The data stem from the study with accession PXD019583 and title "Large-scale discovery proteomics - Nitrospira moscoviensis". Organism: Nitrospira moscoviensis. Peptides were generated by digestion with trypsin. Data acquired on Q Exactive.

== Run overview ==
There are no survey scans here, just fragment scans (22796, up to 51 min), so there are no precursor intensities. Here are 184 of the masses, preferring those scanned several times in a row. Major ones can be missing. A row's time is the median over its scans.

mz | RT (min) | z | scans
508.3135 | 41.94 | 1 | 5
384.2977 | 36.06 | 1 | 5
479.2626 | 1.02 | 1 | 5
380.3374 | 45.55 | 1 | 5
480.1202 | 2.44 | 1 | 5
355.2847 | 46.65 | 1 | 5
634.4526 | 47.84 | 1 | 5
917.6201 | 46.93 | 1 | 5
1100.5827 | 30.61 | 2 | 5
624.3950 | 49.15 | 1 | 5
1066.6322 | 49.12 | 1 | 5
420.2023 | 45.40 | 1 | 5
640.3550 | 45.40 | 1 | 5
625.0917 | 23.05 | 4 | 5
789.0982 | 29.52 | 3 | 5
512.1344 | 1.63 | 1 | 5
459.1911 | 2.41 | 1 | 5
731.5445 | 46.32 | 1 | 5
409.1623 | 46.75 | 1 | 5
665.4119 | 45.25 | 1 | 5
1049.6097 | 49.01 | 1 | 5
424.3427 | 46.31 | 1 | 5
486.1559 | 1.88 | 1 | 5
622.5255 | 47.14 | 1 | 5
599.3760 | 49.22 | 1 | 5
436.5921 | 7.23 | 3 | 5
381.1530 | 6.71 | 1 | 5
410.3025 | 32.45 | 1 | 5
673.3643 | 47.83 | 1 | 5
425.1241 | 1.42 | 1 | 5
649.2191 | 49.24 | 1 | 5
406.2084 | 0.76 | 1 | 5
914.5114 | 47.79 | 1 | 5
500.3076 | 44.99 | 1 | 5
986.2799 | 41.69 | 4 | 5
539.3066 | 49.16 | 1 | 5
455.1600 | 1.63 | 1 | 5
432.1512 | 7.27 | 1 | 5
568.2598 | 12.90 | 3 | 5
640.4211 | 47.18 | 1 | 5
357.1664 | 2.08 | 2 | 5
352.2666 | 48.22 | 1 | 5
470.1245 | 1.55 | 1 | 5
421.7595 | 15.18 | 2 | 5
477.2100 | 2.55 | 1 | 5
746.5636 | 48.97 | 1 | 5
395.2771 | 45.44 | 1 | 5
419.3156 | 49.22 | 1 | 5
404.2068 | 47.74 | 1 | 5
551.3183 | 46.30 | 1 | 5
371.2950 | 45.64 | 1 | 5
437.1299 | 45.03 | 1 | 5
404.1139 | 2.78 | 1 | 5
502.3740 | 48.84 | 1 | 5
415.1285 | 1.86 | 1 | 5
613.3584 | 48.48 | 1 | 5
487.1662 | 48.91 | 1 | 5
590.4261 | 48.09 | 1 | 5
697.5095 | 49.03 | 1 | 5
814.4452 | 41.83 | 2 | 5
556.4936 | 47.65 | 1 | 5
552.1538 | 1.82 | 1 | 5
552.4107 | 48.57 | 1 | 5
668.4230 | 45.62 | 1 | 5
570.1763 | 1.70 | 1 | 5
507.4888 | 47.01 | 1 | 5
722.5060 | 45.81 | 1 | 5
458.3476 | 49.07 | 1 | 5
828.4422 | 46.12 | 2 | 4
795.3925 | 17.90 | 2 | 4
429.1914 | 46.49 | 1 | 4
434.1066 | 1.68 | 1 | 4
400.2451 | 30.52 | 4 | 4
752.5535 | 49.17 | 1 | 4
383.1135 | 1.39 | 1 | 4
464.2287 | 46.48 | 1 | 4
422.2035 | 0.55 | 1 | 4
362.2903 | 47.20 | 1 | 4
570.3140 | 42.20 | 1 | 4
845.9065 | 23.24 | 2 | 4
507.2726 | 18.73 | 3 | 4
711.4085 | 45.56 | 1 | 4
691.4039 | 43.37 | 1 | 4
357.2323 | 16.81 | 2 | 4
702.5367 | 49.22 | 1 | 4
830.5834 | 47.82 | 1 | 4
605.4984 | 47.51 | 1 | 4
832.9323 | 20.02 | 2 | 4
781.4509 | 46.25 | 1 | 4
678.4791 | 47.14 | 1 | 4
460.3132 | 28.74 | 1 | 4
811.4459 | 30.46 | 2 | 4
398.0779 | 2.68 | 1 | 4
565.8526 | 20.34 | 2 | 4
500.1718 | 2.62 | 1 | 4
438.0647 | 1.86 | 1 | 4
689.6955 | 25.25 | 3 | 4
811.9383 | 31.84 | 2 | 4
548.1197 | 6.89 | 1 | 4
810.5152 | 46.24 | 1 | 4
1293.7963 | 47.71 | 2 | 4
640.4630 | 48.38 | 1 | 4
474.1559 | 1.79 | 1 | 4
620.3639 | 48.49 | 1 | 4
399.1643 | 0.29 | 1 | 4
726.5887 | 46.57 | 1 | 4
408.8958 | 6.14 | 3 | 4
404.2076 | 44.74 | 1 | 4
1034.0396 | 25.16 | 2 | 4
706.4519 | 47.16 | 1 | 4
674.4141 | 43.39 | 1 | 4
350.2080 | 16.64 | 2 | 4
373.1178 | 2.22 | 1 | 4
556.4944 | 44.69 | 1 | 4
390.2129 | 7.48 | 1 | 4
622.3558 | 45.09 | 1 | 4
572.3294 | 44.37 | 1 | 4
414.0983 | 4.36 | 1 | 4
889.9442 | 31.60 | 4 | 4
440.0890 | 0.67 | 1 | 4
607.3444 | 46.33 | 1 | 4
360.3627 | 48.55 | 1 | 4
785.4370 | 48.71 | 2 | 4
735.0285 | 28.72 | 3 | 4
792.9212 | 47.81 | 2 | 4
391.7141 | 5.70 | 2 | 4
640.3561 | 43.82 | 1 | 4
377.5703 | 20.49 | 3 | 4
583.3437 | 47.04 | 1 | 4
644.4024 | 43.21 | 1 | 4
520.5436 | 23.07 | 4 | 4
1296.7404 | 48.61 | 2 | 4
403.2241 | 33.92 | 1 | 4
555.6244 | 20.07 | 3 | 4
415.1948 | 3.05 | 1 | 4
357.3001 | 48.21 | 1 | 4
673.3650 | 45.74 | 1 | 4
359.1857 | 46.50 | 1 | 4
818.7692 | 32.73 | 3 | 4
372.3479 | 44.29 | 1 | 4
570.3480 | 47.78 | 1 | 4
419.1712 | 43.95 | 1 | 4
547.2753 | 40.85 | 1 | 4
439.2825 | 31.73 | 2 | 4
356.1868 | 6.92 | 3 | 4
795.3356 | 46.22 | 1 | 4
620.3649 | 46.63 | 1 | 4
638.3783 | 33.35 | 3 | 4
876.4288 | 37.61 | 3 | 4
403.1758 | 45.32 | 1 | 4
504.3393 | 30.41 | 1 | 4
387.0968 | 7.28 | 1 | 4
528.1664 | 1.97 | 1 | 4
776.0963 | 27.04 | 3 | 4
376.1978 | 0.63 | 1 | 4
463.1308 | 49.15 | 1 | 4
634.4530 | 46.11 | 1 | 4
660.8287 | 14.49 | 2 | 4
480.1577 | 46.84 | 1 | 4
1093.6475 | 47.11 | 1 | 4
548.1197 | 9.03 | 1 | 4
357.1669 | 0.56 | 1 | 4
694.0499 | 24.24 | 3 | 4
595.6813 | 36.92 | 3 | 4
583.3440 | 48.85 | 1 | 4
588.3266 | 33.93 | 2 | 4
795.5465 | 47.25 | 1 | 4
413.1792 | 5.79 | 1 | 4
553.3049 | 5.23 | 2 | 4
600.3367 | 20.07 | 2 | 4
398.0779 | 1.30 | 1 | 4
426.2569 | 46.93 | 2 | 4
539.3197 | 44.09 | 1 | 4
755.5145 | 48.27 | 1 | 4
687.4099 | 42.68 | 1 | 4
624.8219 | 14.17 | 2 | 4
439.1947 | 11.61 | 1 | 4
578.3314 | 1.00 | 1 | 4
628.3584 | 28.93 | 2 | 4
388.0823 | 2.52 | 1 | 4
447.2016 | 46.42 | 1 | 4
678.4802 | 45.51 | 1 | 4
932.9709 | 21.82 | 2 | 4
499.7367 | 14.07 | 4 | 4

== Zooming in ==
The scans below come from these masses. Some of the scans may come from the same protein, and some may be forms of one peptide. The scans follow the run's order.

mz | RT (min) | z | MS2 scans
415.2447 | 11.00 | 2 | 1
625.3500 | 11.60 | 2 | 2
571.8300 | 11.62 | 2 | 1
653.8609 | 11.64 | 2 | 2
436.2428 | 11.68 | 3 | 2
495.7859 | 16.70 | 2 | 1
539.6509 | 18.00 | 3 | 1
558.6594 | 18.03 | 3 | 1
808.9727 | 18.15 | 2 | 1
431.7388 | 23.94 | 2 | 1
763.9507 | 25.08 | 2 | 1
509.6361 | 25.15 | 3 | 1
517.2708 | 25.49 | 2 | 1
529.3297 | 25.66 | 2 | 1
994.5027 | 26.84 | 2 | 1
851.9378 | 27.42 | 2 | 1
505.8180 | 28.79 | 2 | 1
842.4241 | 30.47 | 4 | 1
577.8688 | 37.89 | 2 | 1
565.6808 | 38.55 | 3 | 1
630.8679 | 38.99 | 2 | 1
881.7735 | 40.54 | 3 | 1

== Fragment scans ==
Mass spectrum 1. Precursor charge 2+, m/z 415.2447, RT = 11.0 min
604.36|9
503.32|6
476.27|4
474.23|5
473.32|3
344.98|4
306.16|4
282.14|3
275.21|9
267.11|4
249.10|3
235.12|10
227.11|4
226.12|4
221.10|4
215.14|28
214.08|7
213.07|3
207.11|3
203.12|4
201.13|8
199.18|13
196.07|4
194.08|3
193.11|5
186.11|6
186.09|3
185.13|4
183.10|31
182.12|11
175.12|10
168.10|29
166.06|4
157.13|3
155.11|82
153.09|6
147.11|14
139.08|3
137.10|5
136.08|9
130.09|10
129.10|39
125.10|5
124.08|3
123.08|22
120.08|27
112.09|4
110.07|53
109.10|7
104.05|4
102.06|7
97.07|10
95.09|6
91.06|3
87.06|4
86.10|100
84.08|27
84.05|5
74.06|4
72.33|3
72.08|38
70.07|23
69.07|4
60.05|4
Sequence: (fo)-NAILDKK
Estimated probability: 55%
Other possibilities: none found
Protein: Chaperonin GroEL (groEL, A0A0K2G9S5), if the peptide is right
Interpreted peaks: 84.08 is K-NH3 immonium; 86.10 is L/I immonium; 87.06 is N immonium; 129.10 is y1-H2O; 130.09 is y1-NH3; 147.11 is y1; 186.09 is a2; 196.07 is b2-H2O; 214.08 is b2; 275.21 is y2; 503.32 is y4

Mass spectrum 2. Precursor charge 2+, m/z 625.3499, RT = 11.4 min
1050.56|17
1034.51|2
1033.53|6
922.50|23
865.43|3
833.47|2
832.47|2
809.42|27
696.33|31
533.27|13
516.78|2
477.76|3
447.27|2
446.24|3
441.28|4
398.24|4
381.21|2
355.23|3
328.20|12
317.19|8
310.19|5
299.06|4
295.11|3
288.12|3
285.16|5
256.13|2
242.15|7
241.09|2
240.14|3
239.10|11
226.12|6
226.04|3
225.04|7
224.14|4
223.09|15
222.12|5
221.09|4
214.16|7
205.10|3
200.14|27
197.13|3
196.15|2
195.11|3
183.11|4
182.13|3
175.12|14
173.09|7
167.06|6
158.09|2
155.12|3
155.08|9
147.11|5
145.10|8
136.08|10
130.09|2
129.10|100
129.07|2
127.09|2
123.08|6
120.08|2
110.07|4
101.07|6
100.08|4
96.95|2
Sequence: AKQLLYSEAAR
Estimated probability: 99%
Other possibilities: none found
Protein: Chaperonin GroEL (groEL, A0A0K2G9S5)
Interpreted peaks: 101.07 is Q immonium; 136.08 is Y immonium; 158.09 is y1-NH3; 175.12 is y1; 182.13 is b2-H2O; 183.11 is b2-NH3; 200.14 is b2; 214.16 is internal QL-CO; 242.15 is internal QL; 288.12 is internal SEA; 310.19 is b3-H2O; 317.19 is y3; 328.20 is b3; 355.23 is internal QLL; 441.28 is b4; 446.24 is y4; 516.78 is y9-H2O++; 533.27 is y5; 696.33 is y6; 809.42 is y7; 922.50 is y8; 1033.53 is y9-NH3; 1050.56 is y9

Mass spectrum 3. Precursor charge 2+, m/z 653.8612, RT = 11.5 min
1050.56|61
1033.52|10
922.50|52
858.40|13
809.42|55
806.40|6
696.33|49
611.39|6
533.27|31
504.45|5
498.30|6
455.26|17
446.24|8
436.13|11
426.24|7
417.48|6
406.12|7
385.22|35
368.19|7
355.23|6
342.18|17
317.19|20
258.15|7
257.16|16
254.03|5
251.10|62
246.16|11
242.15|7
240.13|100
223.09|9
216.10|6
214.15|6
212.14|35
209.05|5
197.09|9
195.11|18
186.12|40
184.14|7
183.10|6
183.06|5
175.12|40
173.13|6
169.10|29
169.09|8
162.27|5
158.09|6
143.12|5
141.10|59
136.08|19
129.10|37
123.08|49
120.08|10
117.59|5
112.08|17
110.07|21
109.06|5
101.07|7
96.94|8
Sequence: (cam)-AKQLLYSEAAR
Estimated probability: 50%
Other possibilities: AK(cam)QLLYSEAAR, probability 25%
The site of the modification is ambiguous.
Protein: Chaperonin GroEL (groEL, A0A0K2G9S5), if the peptide is right
Interpreted peaks under the best match: 101.07 is a1; 136.08 is Y immonium; 158.09 is y1-NH3; 175.12 is y1; 214.15 is internal QL-CO; 240.13 is b2-NH3; 242.15 is internal QL; 246.16 is y2; 257.16 is b2; 317.19 is y3; 355.23 is internal QLL; 368.19 is b3-NH3; 385.22 is b3; 446.24 is y4; 498.30 is b4; 533.27 is y5; 611.39 is b5; 696.33 is y6; 809.42 is y7; 922.50 is y8; 1033.52 is y9-NH3; 1050.56 is y9

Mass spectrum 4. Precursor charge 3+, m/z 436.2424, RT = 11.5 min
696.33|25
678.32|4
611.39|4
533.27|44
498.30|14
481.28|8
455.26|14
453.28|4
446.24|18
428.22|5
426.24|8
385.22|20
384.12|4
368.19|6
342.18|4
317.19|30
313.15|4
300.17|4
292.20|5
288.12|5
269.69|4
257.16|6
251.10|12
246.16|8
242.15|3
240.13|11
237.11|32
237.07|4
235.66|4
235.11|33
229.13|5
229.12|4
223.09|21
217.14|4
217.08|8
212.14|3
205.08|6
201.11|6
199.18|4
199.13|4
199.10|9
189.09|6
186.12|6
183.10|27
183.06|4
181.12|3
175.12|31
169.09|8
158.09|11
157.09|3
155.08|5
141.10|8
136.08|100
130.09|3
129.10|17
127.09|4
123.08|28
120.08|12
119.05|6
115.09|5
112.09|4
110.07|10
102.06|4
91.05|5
Relative to scan 2, the neutral mass is about 57.02 Da heavier. Recurring here: scan 2's y1, y3, y4, y5 and y6. Shifted by that mass: that scan's b2 to 257.16, b3 to 385.22, b4 to 498.30.
Sequence: (cam)-AKQLLYSEAAR
Estimated probability: 65%
Other possibilities: AK(cam)QLLYSEAAR, probability 10%
The site of the modification is ambiguous.
Protein: Chaperonin GroEL (groEL, A0A0K2G9S5), if the peptide is right
Interpreted peaks under the best match: 102.06 is E immonium; 112.09 is R-NH3 immonium; 136.08 is Y immonium; 158.09 is y1-NH3; 175.12 is y1; 189.09 is internal SE-CO; 217.08 is internal SE; 229.13 is y2-NH3; 240.13 is b2-NH3; 242.15 is internal QL; 246.16 is y2; 251.10 is internal YS; 257.16 is b2; 288.12 is internal SEA; 300.17 is y3-NH3; 317.19 is y3; 368.19 is b3-NH3; 385.22 is b3; 428.22 is y4-H2O; 446.24 is y4; 481.28 is b4-NH3; 498.30 is b4; 533.27 is y5; 611.39 is b5; 678.32 is y6-H2O; 696.33 is y6

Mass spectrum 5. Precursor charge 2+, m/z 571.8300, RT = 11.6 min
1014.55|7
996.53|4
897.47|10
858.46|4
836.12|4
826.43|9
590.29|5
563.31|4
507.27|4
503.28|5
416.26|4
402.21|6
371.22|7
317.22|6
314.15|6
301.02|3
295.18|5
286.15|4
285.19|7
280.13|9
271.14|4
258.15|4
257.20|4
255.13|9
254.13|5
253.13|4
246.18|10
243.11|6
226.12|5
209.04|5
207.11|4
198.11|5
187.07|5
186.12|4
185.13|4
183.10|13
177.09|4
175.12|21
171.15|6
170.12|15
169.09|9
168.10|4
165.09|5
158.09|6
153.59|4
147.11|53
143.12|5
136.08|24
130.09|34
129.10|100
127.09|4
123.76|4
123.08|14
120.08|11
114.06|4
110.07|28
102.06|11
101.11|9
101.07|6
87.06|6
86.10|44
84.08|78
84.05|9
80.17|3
Sequence: KGVNQLADAVK
Estimated probability: 99%
Other possibilities: none found
Protein: Chaperonin GroEL (groEL, A0A0K2G9S5)
Interpreted peaks: 84.05 is Q-NH3 immonium; 84.08 is K-NH3 immonium; 86.10 is L/I immonium; 87.06 is N immonium; 101.07 is Q immonium; 101.11 is a1; 129.10 is y1-H2O; 130.09 is y1-NH3; 147.11 is y1; 186.12 is b2; 246.18 is y2; 257.20 is a3; 271.14 is internal GVN; 285.19 is b3; 317.22 is y3; 503.28 is y5; 563.31 is parent-NH3++; 826.43 is b8; 858.46 is y8; 897.47 is b9; 996.53 is b10; 1014.55 is y10

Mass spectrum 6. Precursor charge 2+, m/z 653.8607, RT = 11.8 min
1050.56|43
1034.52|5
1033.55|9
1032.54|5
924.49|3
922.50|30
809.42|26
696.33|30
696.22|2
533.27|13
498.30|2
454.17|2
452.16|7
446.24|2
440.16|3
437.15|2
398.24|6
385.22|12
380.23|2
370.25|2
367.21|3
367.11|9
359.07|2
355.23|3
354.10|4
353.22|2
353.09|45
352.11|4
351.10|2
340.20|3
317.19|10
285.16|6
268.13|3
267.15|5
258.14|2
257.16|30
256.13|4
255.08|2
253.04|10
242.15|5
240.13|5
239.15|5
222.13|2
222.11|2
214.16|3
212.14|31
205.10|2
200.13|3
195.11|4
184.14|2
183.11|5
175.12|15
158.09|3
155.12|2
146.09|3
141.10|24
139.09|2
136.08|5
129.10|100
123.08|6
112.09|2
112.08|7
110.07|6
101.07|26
Sequence: AK(cam)QLLYSEAAR
Estimated probability: 50%
Other possibilities: (cam)-AKQLLYSEAAR, probability 25%
The site of the modification is ambiguous.
Protein: Chaperonin GroEL (groEL, A0A0K2G9S5), if the peptide is right
Interpreted peaks under the best match: 101.07 is Q immonium; 112.09 is R-NH3 immonium; 136.08 is Y immonium; 158.09 is y1-NH3; 175.12 is y1; 239.15 is b2-H2O; 240.13 is b2-NH3; 257.16 is b2; 317.19 is y3; 355.23 is internal QLL; 367.21 is b3-H2O; 385.22 is b3; 446.24 is y4; 498.30 is b4; 533.27 is y5; 696.33 is y6; 809.42 is y7; 922.50 is y8; 1032.54 is y9-H2O; 1050.56 is y9

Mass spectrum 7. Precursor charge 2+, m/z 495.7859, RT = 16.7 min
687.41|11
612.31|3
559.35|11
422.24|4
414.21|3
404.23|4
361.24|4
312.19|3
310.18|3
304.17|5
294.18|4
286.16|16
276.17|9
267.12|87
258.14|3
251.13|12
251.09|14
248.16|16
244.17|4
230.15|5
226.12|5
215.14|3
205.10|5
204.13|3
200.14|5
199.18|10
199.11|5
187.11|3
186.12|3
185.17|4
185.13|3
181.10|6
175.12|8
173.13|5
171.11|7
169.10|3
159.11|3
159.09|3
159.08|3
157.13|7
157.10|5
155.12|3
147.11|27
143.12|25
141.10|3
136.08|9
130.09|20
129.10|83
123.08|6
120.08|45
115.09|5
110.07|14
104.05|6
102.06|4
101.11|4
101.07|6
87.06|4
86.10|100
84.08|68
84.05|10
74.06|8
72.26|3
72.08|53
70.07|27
Sequence: (fo)-KFGAPTITK
Estimated probability: 75%
Other possibilities: K(fo)FGAPTITK, probability 10%
The site of the modification is ambiguous.
Protein: Chaperonin GroEL (groEL, A0A0K2G9S5)
Interpreted peaks under the best match: 70.07 is P immonium; 74.06 is T immonium; 84.08 is K-NH3 immonium; 86.10 is L/I immonium; 101.11 is K immonium; 120.08 is F immonium; 129.10 is a1; 130.09 is y1-NH3; 141.10 is internal AP-CO; 147.11 is y1; 157.10 is b1; 169.10 is internal AP; 171.11 is internal PT-CO; 181.10 is internal PT-H2O; 199.11 is internal PT; 205.10 is internal FG; 215.14 is internal TI; 226.12 is internal GAP; 230.15 is y2-H2O; 248.16 is y2; 276.17 is a2; 286.16 is b2-H2O; 294.18 is internal PTI-H2O; 304.17 is b2; 312.19 is internal PTI; 361.24 is y3; 414.21 is b4-H2O; 559.35 is y5; 612.31 is b6-H2O; 687.41 is y7

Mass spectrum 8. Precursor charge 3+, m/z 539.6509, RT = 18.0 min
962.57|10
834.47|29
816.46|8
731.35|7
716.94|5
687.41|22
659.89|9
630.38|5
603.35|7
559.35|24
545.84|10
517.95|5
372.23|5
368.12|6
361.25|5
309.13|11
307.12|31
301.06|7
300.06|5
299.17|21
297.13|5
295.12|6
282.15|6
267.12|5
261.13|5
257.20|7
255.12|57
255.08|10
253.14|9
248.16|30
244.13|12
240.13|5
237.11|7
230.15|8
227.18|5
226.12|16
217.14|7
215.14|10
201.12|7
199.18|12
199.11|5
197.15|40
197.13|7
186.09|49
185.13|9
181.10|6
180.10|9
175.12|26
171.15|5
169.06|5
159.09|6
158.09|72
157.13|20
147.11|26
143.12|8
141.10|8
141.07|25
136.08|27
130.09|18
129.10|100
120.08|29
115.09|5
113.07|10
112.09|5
Sequence: NAILDKKFGAPTITK
Estimated probability: 99%
Other possibilities: none found
Protein: Chaperonin GroEL (groEL, A0A0K2G9S5)
Interpreted peaks: 120.08 is F immonium; 129.10 is y1-H2O; 130.09 is y1-NH3; 147.11 is y1; 157.13 is internal AI-CO; 158.09 is a2; 169.06 is b2-NH3; 181.10 is internal PT-H2O; 185.13 is internal AI; 186.09 is b2; 197.13 is internal TI-H2O; 199.11 is internal PT; 199.18 is internal IL-CO; 215.14 is internal TI; 226.12 is internal GAP; 227.18 is internal IL; 230.15 is y2-H2O; 244.13 is internal DK; 248.16 is y2; 257.20 is internal KK; 282.15 is b3-NH3; 299.17 is b3; 361.25 is y3; 372.23 is internal DKK; 545.84 is y10++; 559.35 is y5; 603.35 is y11++; 630.38 is y6; 659.89 is y12++; 687.41 is y7; 816.46 is y8-H2O; 834.47 is y8; 962.57 is y9

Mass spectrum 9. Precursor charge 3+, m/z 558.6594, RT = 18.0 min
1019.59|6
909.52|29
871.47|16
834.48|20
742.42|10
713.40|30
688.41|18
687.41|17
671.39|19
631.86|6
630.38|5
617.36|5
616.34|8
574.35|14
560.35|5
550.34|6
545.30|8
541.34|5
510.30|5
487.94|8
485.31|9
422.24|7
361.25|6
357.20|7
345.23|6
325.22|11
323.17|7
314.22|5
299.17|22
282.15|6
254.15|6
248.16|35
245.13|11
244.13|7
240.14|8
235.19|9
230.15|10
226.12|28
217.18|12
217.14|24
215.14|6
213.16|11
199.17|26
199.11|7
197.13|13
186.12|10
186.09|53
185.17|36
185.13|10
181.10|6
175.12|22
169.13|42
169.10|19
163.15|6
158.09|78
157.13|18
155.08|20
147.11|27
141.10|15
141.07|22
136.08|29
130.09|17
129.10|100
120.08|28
Compared with scan 8, the neutral mass is about 57.03 Da heavier. The peaks in common include scan 8's b2, b3, y1, y2, y3, y6, y7 and y8. Moved by the same mass, divided by the ion's charge: that scan's y9 to 1019.59, y10++ to 574.35, y11++ to 631.86, y12++ to 688.41.
Sequence: NAILDKK(cam)FGAPTITK
Estimated probability: 90%
Other possibilities: none found
Protein: Chaperonin GroEL (groEL, A0A0K2G9S5)
Interpreted peaks: 120.08 is F immonium; 129.10 is y1-H2O; 130.09 is y1-NH3; 147.11 is y1; 158.09 is a2; 186.09 is b2; 226.12 is internal GAP; 230.15 is y2-H2O; 248.16 is y2; 282.15 is b3-NH3; 299.17 is b3; 361.25 is y3; 510.30 is y9++; 541.34 is y5-H2O; 574.35 is y10++; 630.38 is y6; 631.86 is y11++; 687.41 is y7; 688.41 is y12++; 834.48 is y8; 1019.59 is y9

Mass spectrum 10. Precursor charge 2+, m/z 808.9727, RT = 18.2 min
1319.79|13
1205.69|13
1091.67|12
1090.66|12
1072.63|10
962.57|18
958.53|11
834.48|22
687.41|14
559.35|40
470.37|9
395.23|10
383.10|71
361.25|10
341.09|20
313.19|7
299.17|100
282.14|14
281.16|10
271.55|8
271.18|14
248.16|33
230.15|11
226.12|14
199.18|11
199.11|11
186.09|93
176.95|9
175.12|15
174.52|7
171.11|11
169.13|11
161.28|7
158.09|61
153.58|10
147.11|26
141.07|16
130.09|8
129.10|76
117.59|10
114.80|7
The same neutral mass as scan 8, at another charge and at about the same time. Shared peaks include that scan's b3, y1, y2, y3, y5, y7, y8 and y9.
Sequence: NAILDKKFGAPTITK
Estimated probability: 99%
Other possibilities: none found
Protein: Chaperonin GroEL (groEL, A0A0K2G9S5)
Interpreted peaks: 129.10 is y1-H2O; 130.09 is y1-NH3; 147.11 is y1; 158.09 is a2; 171.11 is internal PT-CO; 186.09 is b2; 199.11 is internal PT; 226.12 is internal GAP; 230.15 is y2-H2O; 248.16 is y2; 271.18 is a3; 281.16 is b3-H2O; 282.14 is b3-NH3; 299.17 is b3; 361.25 is y3; 395.23 is b4-NH3; 559.35 is y5; 687.41 is y7; 834.48 is y8; 962.57 is y9; 1090.66 is y10; 1091.67 is y10 isotope; 1205.69 is y11

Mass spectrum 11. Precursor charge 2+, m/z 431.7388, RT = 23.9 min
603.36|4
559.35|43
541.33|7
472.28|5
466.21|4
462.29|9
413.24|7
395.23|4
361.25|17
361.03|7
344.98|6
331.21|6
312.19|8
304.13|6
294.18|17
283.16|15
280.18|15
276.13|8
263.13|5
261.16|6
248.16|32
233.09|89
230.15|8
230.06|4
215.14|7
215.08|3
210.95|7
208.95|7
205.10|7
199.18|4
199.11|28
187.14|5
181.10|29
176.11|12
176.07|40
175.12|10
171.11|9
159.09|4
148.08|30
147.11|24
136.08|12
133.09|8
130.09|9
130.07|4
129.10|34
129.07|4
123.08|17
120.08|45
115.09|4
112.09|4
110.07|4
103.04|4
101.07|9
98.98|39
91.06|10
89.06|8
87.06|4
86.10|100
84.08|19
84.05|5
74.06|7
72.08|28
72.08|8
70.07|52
Relative to scan 10, this peptide measures about 754.47 Da lighter. Recurring here: that scan's y1, y2, y3 and y5.
Sequence: (fo)-FGAPTITK
Estimated probability: 85%
Other possibilities: none found
Protein: Chaperonin GroEL (groEL, A0A0K2G9S5)
Interpreted peaks: 70.07 is P immonium; 74.06 is T immonium; 84.08 is K-NH3 immonium; 86.10 is L/I immonium; 101.07 is internal GA-CO; 120.08 is F immonium; 129.07 is internal GA; 129.10 is y1-H2O; 130.09 is y1-NH3; 147.11 is y1; 148.08 is a1; 171.11 is internal PT-CO; 176.07 is b1; 181.10 is internal PT-H2O; 187.14 is internal TI-CO; 199.11 is internal PT; 205.10 is a2; 215.08 is b2-H2O; 215.14 is internal TI; 230.15 is y2-H2O; 233.09 is b2; 248.16 is y2; 276.13 is a3; 280.18 is y5++; 294.18 is internal PTI-H2O; 304.13 is b3; 312.19 is internal PTI; 361.25 is y3; 413.24 is internal PTIT; 462.29 is y4; 541.33 is y5-H2O; 559.35 is y5

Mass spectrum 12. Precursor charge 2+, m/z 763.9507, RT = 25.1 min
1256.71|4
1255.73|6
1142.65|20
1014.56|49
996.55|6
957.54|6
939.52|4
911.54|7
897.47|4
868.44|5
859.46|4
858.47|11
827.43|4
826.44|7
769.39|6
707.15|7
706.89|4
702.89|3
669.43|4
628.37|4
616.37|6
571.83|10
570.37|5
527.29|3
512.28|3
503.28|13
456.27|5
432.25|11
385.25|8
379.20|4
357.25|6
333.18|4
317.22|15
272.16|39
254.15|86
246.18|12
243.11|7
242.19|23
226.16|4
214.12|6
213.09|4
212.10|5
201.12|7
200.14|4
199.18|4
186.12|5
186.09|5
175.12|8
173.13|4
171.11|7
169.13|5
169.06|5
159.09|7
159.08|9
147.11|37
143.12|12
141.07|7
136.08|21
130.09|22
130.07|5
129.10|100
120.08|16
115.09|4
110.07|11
Relative to scan 5, the neutral mass is about 384.24 Da heavier. Recurring here: that scan's y1, y2, y3, y5, y8 and y10. Moved by the same mass: scan 5's b2 to 570.37 (b6 here), b3 to 669.43 (b7 here).
Sequence: ASILKGVNQLADAVK
Estimated probability: 99%
Other possibilities: none found
Protein: Chaperonin GroEL (groEL, A0A0K2G9S5)
Interpreted peaks: 129.10 is y1-H2O; 130.09 is y1-NH3; 141.07 is b2-H2O; 143.12 is internal AV-CO; 147.11 is y1; 159.08 is b2; 171.11 is internal AV; 173.13 is internal SI-CO; 186.12 is internal KG; 201.12 is internal SI; 214.12 is internal VN; 242.19 is internal LK; 243.11 is internal NQ; 246.18 is y2; 254.15 is b3-H2O; 272.16 is b3; 317.22 is y3; 357.25 is a4; 385.25 is b4; 432.25 is y4; 456.27 is b9++; 503.28 is y5; 570.37 is b6; 571.83 is y11++; 616.37 is y6; 628.37 is y12++; 669.43 is b7; 858.47 is y8; 911.54 is b9; 939.52 is y9-H2O; 957.54 is y9; 996.55 is y10-H2O; 1014.56 is y10; 1142.65 is y11; 1255.73 is y12

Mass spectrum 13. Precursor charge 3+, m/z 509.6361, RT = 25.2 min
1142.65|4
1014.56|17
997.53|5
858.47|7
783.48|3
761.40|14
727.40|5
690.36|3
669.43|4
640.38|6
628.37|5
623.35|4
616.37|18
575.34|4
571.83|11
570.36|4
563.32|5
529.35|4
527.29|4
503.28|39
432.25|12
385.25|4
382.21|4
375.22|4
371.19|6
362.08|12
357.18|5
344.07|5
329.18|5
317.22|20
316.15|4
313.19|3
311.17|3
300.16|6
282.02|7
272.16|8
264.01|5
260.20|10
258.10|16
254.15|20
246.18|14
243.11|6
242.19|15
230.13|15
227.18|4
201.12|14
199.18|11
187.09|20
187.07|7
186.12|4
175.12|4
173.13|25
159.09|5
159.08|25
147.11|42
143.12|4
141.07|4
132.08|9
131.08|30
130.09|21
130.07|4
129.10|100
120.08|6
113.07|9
The same neutral mass as scan 12, in a different charge state and at about the same time. Shared peaks include that scan's y4, y5, y6, y8, y10, y11, y11++ and y12++.
Sequence: ASILKGVNQLADAVK
Estimated probability: 99%
Other possibilities: none found
Protein: Chaperonin GroEL (groEL, A0A0K2G9S5)
Interpreted peaks: 129.10 is y1-H2O; 130.09 is y1-NH3; 131.08 is a2; 141.07 is b2-H2O; 147.11 is y1; 159.08 is b2; 173.13 is internal SI-CO; 186.12 is internal KG; 187.07 is internal AD; 199.18 is internal IL-CO; 201.12 is internal SI; 227.18 is internal IL; 242.19 is internal LK; 243.11 is internal NQ; 246.18 is y2; 254.15 is b3-H2O; 272.16 is b3; 300.16 is internal LAD; 313.19 is internal QLA; 317.22 is y3; 357.18 is internal ADAV; 371.19 is internal LADA; 385.25 is b4; 432.25 is y4; 503.28 is y5; 563.32 is y11-NH3++; 570.36 is b6; 571.83 is y11++; 616.37 is y6; 628.37 is y12++; 669.43 is b7; 727.40 is y7-NH3; 783.48 is b8; 858.47 is y8; 997.53 is y10-NH3; 1014.56 is y10; 1142.65 is y11

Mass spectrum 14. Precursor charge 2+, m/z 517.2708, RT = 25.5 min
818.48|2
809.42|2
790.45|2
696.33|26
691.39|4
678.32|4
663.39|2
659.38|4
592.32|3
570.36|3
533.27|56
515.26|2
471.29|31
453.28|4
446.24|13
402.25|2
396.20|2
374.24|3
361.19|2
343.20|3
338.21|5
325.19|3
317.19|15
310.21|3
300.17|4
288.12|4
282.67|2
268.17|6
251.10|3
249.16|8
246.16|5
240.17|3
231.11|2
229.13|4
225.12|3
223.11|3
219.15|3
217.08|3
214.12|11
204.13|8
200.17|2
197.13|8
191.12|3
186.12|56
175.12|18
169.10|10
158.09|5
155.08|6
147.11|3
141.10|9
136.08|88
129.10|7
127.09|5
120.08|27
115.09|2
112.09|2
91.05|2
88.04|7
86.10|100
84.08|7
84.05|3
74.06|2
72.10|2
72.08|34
Against scan 2, the neutral mass is about 216.16 Da lighter. Recurring here: scan 2's y1, y3, y4, y5, y6 and y7. Moved by the same mass: scan 2's b4 to 225.12 (b2 here).
Sequence: (pyro)-QLLYSEAAR
Estimated probability: 99%
Other possibilities: none found
Protein: Chaperonin GroEL (groEL, A0A0K2G9S5)
Interpreted peaks: 84.05 is a1; 86.10 is L/I immonium; 112.09 is R-NH3 immonium; 136.08 is Y immonium; 158.09 is y1-NH3; 175.12 is y1; 197.13 is a2; 217.08 is internal SE; 223.11 is internal YS-CO; 225.12 is b2; 229.13 is y2-NH3; 246.16 is y2; 251.10 is internal YS; 288.12 is internal SEA; 300.17 is y3-NH3; 310.21 is a3; 317.19 is y3; 338.21 is b3; 446.24 is y4; 515.26 is y5-H2O; 533.27 is y5; 678.32 is y6-H2O; 696.33 is y6; 809.42 is y7
Probable second peptide in the scan: NVFTVPGIGK, 2+, precursor 516.30. Ions: 147.11 is y1; 204.13 is y2; 214.12 is b2; 361.19 is b3; 374.24 is y4; 471.29 is y5; 570.36 is y6; 818.48 is y8

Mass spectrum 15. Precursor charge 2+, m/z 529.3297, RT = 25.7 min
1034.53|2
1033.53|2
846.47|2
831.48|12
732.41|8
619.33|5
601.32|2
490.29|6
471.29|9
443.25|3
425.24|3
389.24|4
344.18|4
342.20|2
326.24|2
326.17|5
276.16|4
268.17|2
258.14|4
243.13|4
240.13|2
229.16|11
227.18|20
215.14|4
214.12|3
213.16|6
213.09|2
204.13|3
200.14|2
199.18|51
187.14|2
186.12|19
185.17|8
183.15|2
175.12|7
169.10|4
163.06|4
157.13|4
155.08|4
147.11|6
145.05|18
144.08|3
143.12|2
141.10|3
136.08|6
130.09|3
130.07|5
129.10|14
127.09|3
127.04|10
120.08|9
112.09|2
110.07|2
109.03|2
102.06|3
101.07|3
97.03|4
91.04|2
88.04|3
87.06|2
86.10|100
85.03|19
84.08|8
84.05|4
Sequence: LIVLETLEK
Estimated probability: 99%
Other possibilities: none found
Protein: HEAT repeat domain-containing protein (NITMOv2_4500, A0A0K2GJ22)
Interpreted peaks: 84.05 is E-H2O immonium; 84.08 is K-NH3 immonium; 86.10 is L/I immonium; 102.06 is E immonium; 129.10 is y1-H2O; 130.09 is y1-NH3; 147.11 is y1; 185.17 is internal IV-CO; 187.14 is internal TL-CO; 199.18 is a2; 213.16 is internal IV; 215.14 is internal TL; 227.18 is b2; 243.13 is internal LE; 258.14 is y2-H2O; 276.16 is y2; 326.17 is internal LET-H2O; 326.24 is b3; 342.20 is internal VLE; 344.18 is internal LET; 389.24 is y3; 443.25 is internal VLET; 490.29 is y4; 601.32 is y5-H2O; 619.33 is y5; 732.41 is y6; 831.48 is y7

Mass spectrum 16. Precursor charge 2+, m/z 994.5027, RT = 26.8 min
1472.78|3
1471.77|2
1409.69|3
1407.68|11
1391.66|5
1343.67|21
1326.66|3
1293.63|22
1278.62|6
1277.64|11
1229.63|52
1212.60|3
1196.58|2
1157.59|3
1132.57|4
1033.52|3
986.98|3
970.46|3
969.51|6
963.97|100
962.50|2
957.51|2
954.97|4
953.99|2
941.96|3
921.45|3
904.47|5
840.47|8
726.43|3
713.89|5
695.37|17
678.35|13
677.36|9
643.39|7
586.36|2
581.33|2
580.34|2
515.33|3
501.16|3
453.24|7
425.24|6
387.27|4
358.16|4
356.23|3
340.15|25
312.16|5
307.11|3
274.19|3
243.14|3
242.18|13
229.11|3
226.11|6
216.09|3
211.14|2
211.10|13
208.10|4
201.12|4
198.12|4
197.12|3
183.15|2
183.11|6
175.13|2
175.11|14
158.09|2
Sequence: EVE(-h2o)LKNPYENM(ox)GAQLVR
Estimated probability: 50%
Other possibilities: E(-h2o)VELKNPYENM(ox)GAQLVR, probability 35%
The site of the modification is ambiguous.
Protein: Chaperonin GroEL (groEL, A0A0K2G9S5)
Interpreted peaks under the best match: 274.19 is y2; 312.16 is a3; 340.15 is b3; 356.23 is internal LKN; 387.27 is y3; 425.24 is a4; 453.24 is b4; 515.33 is y4; 581.33 is b5; 586.36 is y5; 643.39 is y6; 677.36 is b6-H2O; 678.35 is b6-NH3; 695.37 is b6; 726.43 is y7-CH4SO; 840.47 is y8-CH4SO; 904.47 is y8; 962.50 is parent-CH4SO++; 969.51 is y9-CH4SO; 1033.52 is y9; 1132.57 is y10-CH4SO; 1196.58 is y10; 1229.63 is y11-CH4SO; 1293.63 is y11; 1343.67 is y12-CH4SO; 1407.68 is y12; 1471.77 is y13-CH4SO; 1472.78 is y13-CH4SO isotope

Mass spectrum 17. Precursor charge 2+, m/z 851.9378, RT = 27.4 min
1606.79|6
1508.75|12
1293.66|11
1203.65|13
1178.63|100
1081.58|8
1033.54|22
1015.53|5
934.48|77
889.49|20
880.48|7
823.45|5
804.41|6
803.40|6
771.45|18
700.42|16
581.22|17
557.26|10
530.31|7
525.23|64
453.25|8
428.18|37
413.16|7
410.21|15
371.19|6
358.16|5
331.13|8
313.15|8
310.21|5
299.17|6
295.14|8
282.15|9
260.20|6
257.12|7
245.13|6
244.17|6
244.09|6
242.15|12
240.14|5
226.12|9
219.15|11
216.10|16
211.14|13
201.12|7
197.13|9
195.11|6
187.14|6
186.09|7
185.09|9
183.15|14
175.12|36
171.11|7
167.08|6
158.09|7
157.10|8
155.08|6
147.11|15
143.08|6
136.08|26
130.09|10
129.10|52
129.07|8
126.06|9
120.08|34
Sequence: PPSQDPFYAGLGQAVR
Estimated probability: 99%
Other possibilities: none found
Protein: Putative ATP synthase F0, subunit I (NITMOv2_4182, A0A0K2GIW8)
Interpreted peaks: 120.08 is F immonium; 129.07 is internal AG; 136.08 is Y immonium; 157.10 is internal PS-CO; 158.09 is y1-NH3; 167.08 is internal PS-H2O; 171.11 is internal GL; 175.12 is y1; 185.09 is internal PS; 186.09 is internal GQ; 195.11 is b2; 216.10 is internal SQ; 242.15 is internal AGL; 244.09 is internal QD; 245.13 is internal PF; 257.12 is internal GQA; 282.15 is b3; 295.14 is internal PSQ-H2O; 299.17 is internal LGQ; 313.15 is internal PSQ; 331.13 is internal SQD; 410.21 is b4; 428.18 is internal PSQD; 525.23 is b5; 530.31 is y5; 700.42 is y7; 771.45 is y8; 803.40 is y15++; 1081.58 is y10; 1178.63 is y11; 1293.66 is y12; 1508.75 is y14

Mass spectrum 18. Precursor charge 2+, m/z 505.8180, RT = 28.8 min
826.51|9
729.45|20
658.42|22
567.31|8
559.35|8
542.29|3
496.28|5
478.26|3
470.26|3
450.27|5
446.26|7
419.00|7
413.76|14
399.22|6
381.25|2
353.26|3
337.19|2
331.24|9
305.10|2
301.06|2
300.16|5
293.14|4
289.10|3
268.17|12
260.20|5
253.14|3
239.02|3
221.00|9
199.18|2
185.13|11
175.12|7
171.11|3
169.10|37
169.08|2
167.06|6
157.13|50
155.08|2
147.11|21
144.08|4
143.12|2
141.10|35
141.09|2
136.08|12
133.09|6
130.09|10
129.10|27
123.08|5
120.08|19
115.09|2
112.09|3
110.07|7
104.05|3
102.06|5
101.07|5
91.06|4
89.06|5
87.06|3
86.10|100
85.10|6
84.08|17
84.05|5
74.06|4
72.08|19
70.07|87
Sequence: ALPAVLDALK
Estimated probability: 99%
Other possibilities: none found
Protein: HEAT repeat domain-containing protein (NITMOv2_4500, A0A0K2GJ22)
Interpreted peaks: 70.07 is P immonium; 72.08 is V immonium; 84.08 is K-NH3 immonium; 86.10 is L/I immonium; 129.10 is y1-H2O; 130.09 is y1-NH3; 141.10 is internal PA-CO; 143.12 is internal AV-CO; 147.11 is y1; 157.13 is a2; 169.10 is internal PA; 171.11 is internal AV; 185.13 is b2; 260.20 is y2; 268.17 is internal PAV; 300.16 is internal LDA; 331.24 is y3; 381.25 is internal LPAV; 399.22 is internal AVLD; 413.76 is y8++; 446.26 is y4; 496.28 is internal PAVLD; 559.35 is y5; 567.31 is internal PAVLDA; 658.42 is y6; 729.45 is y7; 826.51 is y8

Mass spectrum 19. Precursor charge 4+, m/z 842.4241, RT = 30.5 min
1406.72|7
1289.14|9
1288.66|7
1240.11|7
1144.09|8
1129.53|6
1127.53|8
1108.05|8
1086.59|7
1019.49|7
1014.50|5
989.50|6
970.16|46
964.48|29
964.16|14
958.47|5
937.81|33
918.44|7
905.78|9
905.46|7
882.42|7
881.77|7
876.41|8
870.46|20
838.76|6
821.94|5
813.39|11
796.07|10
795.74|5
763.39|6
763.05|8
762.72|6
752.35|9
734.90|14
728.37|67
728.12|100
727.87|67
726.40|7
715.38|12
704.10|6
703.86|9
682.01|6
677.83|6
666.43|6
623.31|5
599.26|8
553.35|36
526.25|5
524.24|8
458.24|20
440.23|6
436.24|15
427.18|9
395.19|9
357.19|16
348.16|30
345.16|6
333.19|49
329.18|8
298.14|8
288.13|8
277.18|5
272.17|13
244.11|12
Sequence: LGWTPPAEEVEISSSQADNLRVDRPLGDTGR with an M+1 precursor
Estimated probability: 65%
Other possibilities: LGWTPPAEEVEISSSQ(deam)ADNLRVDRPLGDTGR, probability 20%
Either deamidation, or the instrument picked a heavier isotope.
Protein: HEAT repeat domain-containing protein (NITMOv2_4500, A0A0K2GJ22), if the peptide is right
Interpreted peaks under the best match: 298.14 is internal PAE; 333.19 is y3; 345.16 is internal GWT; 357.19 is b3; 395.19 is internal PPAE; 427.18 is internal PAEE; 436.24 is y8++; 440.23 is b4-H2O; 458.24 is b4; 524.24 is internal PPAEE; 526.25 is internal PAEEV; 623.31 is internal PPAEEV; 682.01 is y19+++; 715.38 is y7; 726.40 is y13-NH3++; 734.90 is y13++; 762.72 is y21+++; 795.74 is y22+++; 796.07 is y22+++ isotope; 838.76 is y23+++; 881.77 is y24+++; 905.46 is y25+++; 937.81 is y26+++; 970.16 is y27+++

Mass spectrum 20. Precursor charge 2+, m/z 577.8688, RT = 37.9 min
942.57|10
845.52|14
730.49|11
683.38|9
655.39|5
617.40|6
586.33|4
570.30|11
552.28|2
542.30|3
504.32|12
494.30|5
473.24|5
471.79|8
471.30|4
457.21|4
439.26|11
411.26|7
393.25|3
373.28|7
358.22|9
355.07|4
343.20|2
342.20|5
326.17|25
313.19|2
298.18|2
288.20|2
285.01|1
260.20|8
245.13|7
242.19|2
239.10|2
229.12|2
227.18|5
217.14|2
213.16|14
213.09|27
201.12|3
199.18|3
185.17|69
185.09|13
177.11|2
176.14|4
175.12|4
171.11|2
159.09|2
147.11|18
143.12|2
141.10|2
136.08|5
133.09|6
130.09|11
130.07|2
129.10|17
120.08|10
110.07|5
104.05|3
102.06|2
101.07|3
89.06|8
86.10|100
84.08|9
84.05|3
Sequence: VIPDLIMLLK
Estimated probability: 99%
Other possibilities: none found
Protein: HEAT repeat domain-containing protein (NITMOv2_4500, A0A0K2GJ22)
Interpreted peaks: 84.08 is K-NH3 immonium; 86.10 is L/I immonium; 104.05 is M immonium; 129.10 is y1-H2O; 130.09 is y1-NH3; 147.11 is y1; 185.09 is internal PD-CO; 185.17 is a2; 199.18 is internal LI-CO; 201.12 is internal DL-CO; 213.09 is internal PD; 213.16 is b2; 217.14 is internal IM-CO; 227.18 is internal LI; 229.12 is internal DL; 242.19 is y2-H2O; 245.13 is internal IM; 260.20 is y2; 326.17 is internal IPD; 342.20 is internal DLI; 358.22 is internal LIM; 373.28 is y3; 439.26 is internal IPDL; 471.30 is internal LIML; 471.79 is y8++; 473.24 is internal DLIM; 504.32 is y4; 570.30 is internal PDLIM; 617.40 is y5; 683.38 is internal PDLIML; 730.49 is y6; 845.52 is y7; 942.57 is y8

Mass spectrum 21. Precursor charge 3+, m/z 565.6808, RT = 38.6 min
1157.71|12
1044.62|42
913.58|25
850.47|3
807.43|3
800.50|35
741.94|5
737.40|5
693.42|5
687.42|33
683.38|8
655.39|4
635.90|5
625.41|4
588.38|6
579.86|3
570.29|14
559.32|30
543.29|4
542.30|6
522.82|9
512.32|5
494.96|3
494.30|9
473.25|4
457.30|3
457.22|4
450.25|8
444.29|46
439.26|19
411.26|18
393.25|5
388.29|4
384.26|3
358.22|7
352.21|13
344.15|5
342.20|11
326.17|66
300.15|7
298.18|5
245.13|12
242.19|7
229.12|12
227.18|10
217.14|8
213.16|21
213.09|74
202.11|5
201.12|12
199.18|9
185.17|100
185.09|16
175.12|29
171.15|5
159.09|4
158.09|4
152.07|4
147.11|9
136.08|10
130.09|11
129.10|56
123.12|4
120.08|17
Relative to scan 20, the neutral mass is about 540.30 Da heavier. The peaks in common include scan 20's b2. Moved by the same mass: that scan's y1 to 687.42 (y6 here), y2 to 800.50 (y7 here), y3 to 913.58 (y8 here), y4 to 1044.62 (y9 here), y5 to 1157.71 (y10 here).
Sequence: VIPDLIMLLKDGVLR
Estimated probability: 99%
Other possibilities: none found
Protein: HEAT repeat domain-containing protein (NITMOv2_4500, A0A0K2GJ22)
Interpreted peaks: 158.09 is y1-NH3; 175.12 is y1; 185.09 is internal PD-CO; 185.17 is a2; 199.18 is internal LI-CO; 201.12 is internal DL-CO; 213.09 is internal PD; 213.16 is b2; 217.14 is internal IM-CO; 227.18 is internal LI; 229.12 is internal DL; 242.19 is internal LK; 245.13 is internal IM; 326.17 is internal IPD; 342.20 is internal DLI; 358.22 is internal LIM; 439.26 is internal IPDL; 444.29 is y4; 457.30 is y8++; 473.25 is internal DLIM; 494.96 is y13+++; 522.82 is y9++; 559.32 is y5; 570.29 is internal PDLIM; 635.90 is y11++; 683.38 is internal PDLIML; 687.42 is y6; 693.42 is y12++; 741.94 is y13++; 800.50 is y7; 913.58 is y8; 1044.62 is y9; 1157.71 is y10

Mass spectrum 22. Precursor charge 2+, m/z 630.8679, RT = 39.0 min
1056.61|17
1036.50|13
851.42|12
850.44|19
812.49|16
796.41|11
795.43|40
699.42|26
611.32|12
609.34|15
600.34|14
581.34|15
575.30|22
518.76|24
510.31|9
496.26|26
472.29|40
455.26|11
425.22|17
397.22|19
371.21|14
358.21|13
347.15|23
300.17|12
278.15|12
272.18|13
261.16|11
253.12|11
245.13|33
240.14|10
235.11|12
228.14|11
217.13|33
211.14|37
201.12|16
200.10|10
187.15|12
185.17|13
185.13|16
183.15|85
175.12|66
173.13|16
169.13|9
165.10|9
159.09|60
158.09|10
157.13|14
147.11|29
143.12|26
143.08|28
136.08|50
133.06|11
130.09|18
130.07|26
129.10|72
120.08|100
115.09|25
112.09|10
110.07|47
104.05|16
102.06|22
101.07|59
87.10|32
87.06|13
Sequence: AALPIWLAFMK
Estimated probability: 90%
Other possibilities: none found
Protein: Penicillin-binding protein 1A (mrcA, A0A0K2GID9)
Interpreted peaks: 104.05 is M immonium; 115.09 is a2; 120.08 is F immonium; 129.10 is y1-H2O; 130.09 is y1-NH3; 143.08 is b2; 147.11 is y1; 159.09 is W immonium; 278.15 is y2; 371.21 is internal WLA; 397.22 is internal PIW; 425.22 is y3; 496.26 is y4; 510.31 is internal LPIW; 581.34 is internal PIWLA; 609.34 is y5; 795.43 is y6

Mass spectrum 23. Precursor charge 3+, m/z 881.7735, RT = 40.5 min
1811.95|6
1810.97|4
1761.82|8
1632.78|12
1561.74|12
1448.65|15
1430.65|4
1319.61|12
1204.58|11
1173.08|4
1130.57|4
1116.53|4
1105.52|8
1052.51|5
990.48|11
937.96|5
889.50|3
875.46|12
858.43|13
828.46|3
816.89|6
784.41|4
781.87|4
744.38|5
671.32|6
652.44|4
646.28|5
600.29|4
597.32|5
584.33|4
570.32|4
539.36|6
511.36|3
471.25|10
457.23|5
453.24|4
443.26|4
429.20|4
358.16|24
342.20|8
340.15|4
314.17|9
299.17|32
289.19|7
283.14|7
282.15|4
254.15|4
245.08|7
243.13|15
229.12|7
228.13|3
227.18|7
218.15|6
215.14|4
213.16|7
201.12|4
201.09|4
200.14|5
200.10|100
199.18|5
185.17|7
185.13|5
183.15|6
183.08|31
Sequence: AQVLEDLLEALEDVDDATREEAAK
Estimated probability: 99%
Other possibilities: none found
Protein: HEAT repeat domain-containing protein (NITMOv2_4500, A0A0K2GJ22)
Interpreted peaks: 183.08 is b2-NH3; 185.13 is internal AL; 185.17 is internal VL-CO; 199.18 is internal LL-CO; 200.10 is b2; 200.14 is y2-H2O; 201.09 is internal EA; 201.12 is y2-NH3; 213.16 is internal VL; 215.14 is internal LE-CO; 218.15 is y2; 227.18 is internal LL; 228.13 is internal QV; 229.12 is internal DL; 243.13 is internal LE; 245.08 is internal ED; 282.15 is b3-NH3; 289.19 is y3; 299.17 is b3; 314.17 is internal LEA; 340.15 is internal LED-H2O; 342.20 is internal VLE; 358.16 is internal LED; 429.20 is internal ALED; 457.23 is internal VLED; 471.25 is internal LEDL; 816.89 is y15++; 858.43 is y8-NH3; 875.46 is y8; 937.96 is y17++; 990.48 is y9; 1105.52 is y10; 1116.53 is y20++; 1173.08 is y21++; 1204.58 is y11; 1319.61 is y12; 1430.65 is y13-H2O; 1448.65 is y13; 1561.74 is y14; 1632.78 is y15; 1761.82 is y16

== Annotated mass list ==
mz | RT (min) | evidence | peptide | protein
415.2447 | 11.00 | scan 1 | (fo)-NAILDKK (uncertain) | groEL, if the peptide is right
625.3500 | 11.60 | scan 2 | AKQLLYSEAAR | groEL
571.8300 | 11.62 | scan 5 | KGVNQLADAVK | groEL
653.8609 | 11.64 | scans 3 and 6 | (cam)-AKQLLYSEAAR (only a guess) | groEL, if the peptide is right
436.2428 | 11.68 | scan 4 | (cam)-AKQLLYSEAAR (uncertain) | groEL, if the peptide is right
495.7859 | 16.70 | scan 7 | (fo)-KFGAPTITK (site uncertain) | groEL
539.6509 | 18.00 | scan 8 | NAILDKKFGAPTITK | groEL
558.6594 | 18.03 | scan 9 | NAILDKK(cam)FGAPTITK | groEL
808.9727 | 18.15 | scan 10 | NAILDKKFGAPTITK | groEL
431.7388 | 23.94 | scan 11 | (fo)-FGAPTITK | groEL
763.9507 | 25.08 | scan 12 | ASILKGVNQLADAVK | groEL
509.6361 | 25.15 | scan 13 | ASILKGVNQLADAVK | groEL
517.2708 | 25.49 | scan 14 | (pyro)-QLLYSEAAR | groEL
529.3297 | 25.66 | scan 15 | LIVLETLEK | HEAT repeat domain-containing protein (A0A0K2GJ22)
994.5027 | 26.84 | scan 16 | EVE(-h2o)LKNPYENM(ox)GAQLVR (site uncertain) | groEL
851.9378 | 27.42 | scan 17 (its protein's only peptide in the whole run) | PPSQDPFYAGLGQAVR | Putative ATP synthase F0, subunit I (A0A0K2GIW8) (rests on one peptide)
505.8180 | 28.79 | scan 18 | ALPAVLDALK | HEAT repeat domain-containing protein (A0A0K2GJ22)
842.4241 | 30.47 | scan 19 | LGWTPPAEEVEISSSQADNLRVDRPLGDTGR with an M+1 precursor (uncertain) | HEAT repeat domain-containing protein (A0A0K2GJ22), if the peptide is right
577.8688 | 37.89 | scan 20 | VIPDLIMLLK | HEAT repeat domain-containing protein (A0A0K2GJ22)
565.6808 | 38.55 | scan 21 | VIPDLIMLLKDGVLR | HEAT repeat domain-containing protein (A0A0K2GJ22)
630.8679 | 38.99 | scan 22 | AALPIWLAFMK | mrcA
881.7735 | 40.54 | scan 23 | AQVLEDLLEALEDVDDATREEAAK | HEAT repeat domain-containing protein (A0A0K2GJ22)

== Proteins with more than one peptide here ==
- Scans 2, 5, 7, 8, 9, 10, 11, 12, 13, 14 and 16: 8 peptides of Chaperonin GroEL (groEL, A0A0K2G9S5). These scans cover residues 2-27, 36-50 and 58-74 of its 545 residues. Scans 1, 3, 4 and 6 may belong here too.
- Scans 15, 18, 20, 21 and 23: 5 peptides of HEAT repeat domain-containing protein (NITMOv2_4500, A0A0K2GJ22). These scans cover residues 2-25, 290-299, 337-351 and 404-412 of its 454 residues. Scan 19 may belong here too.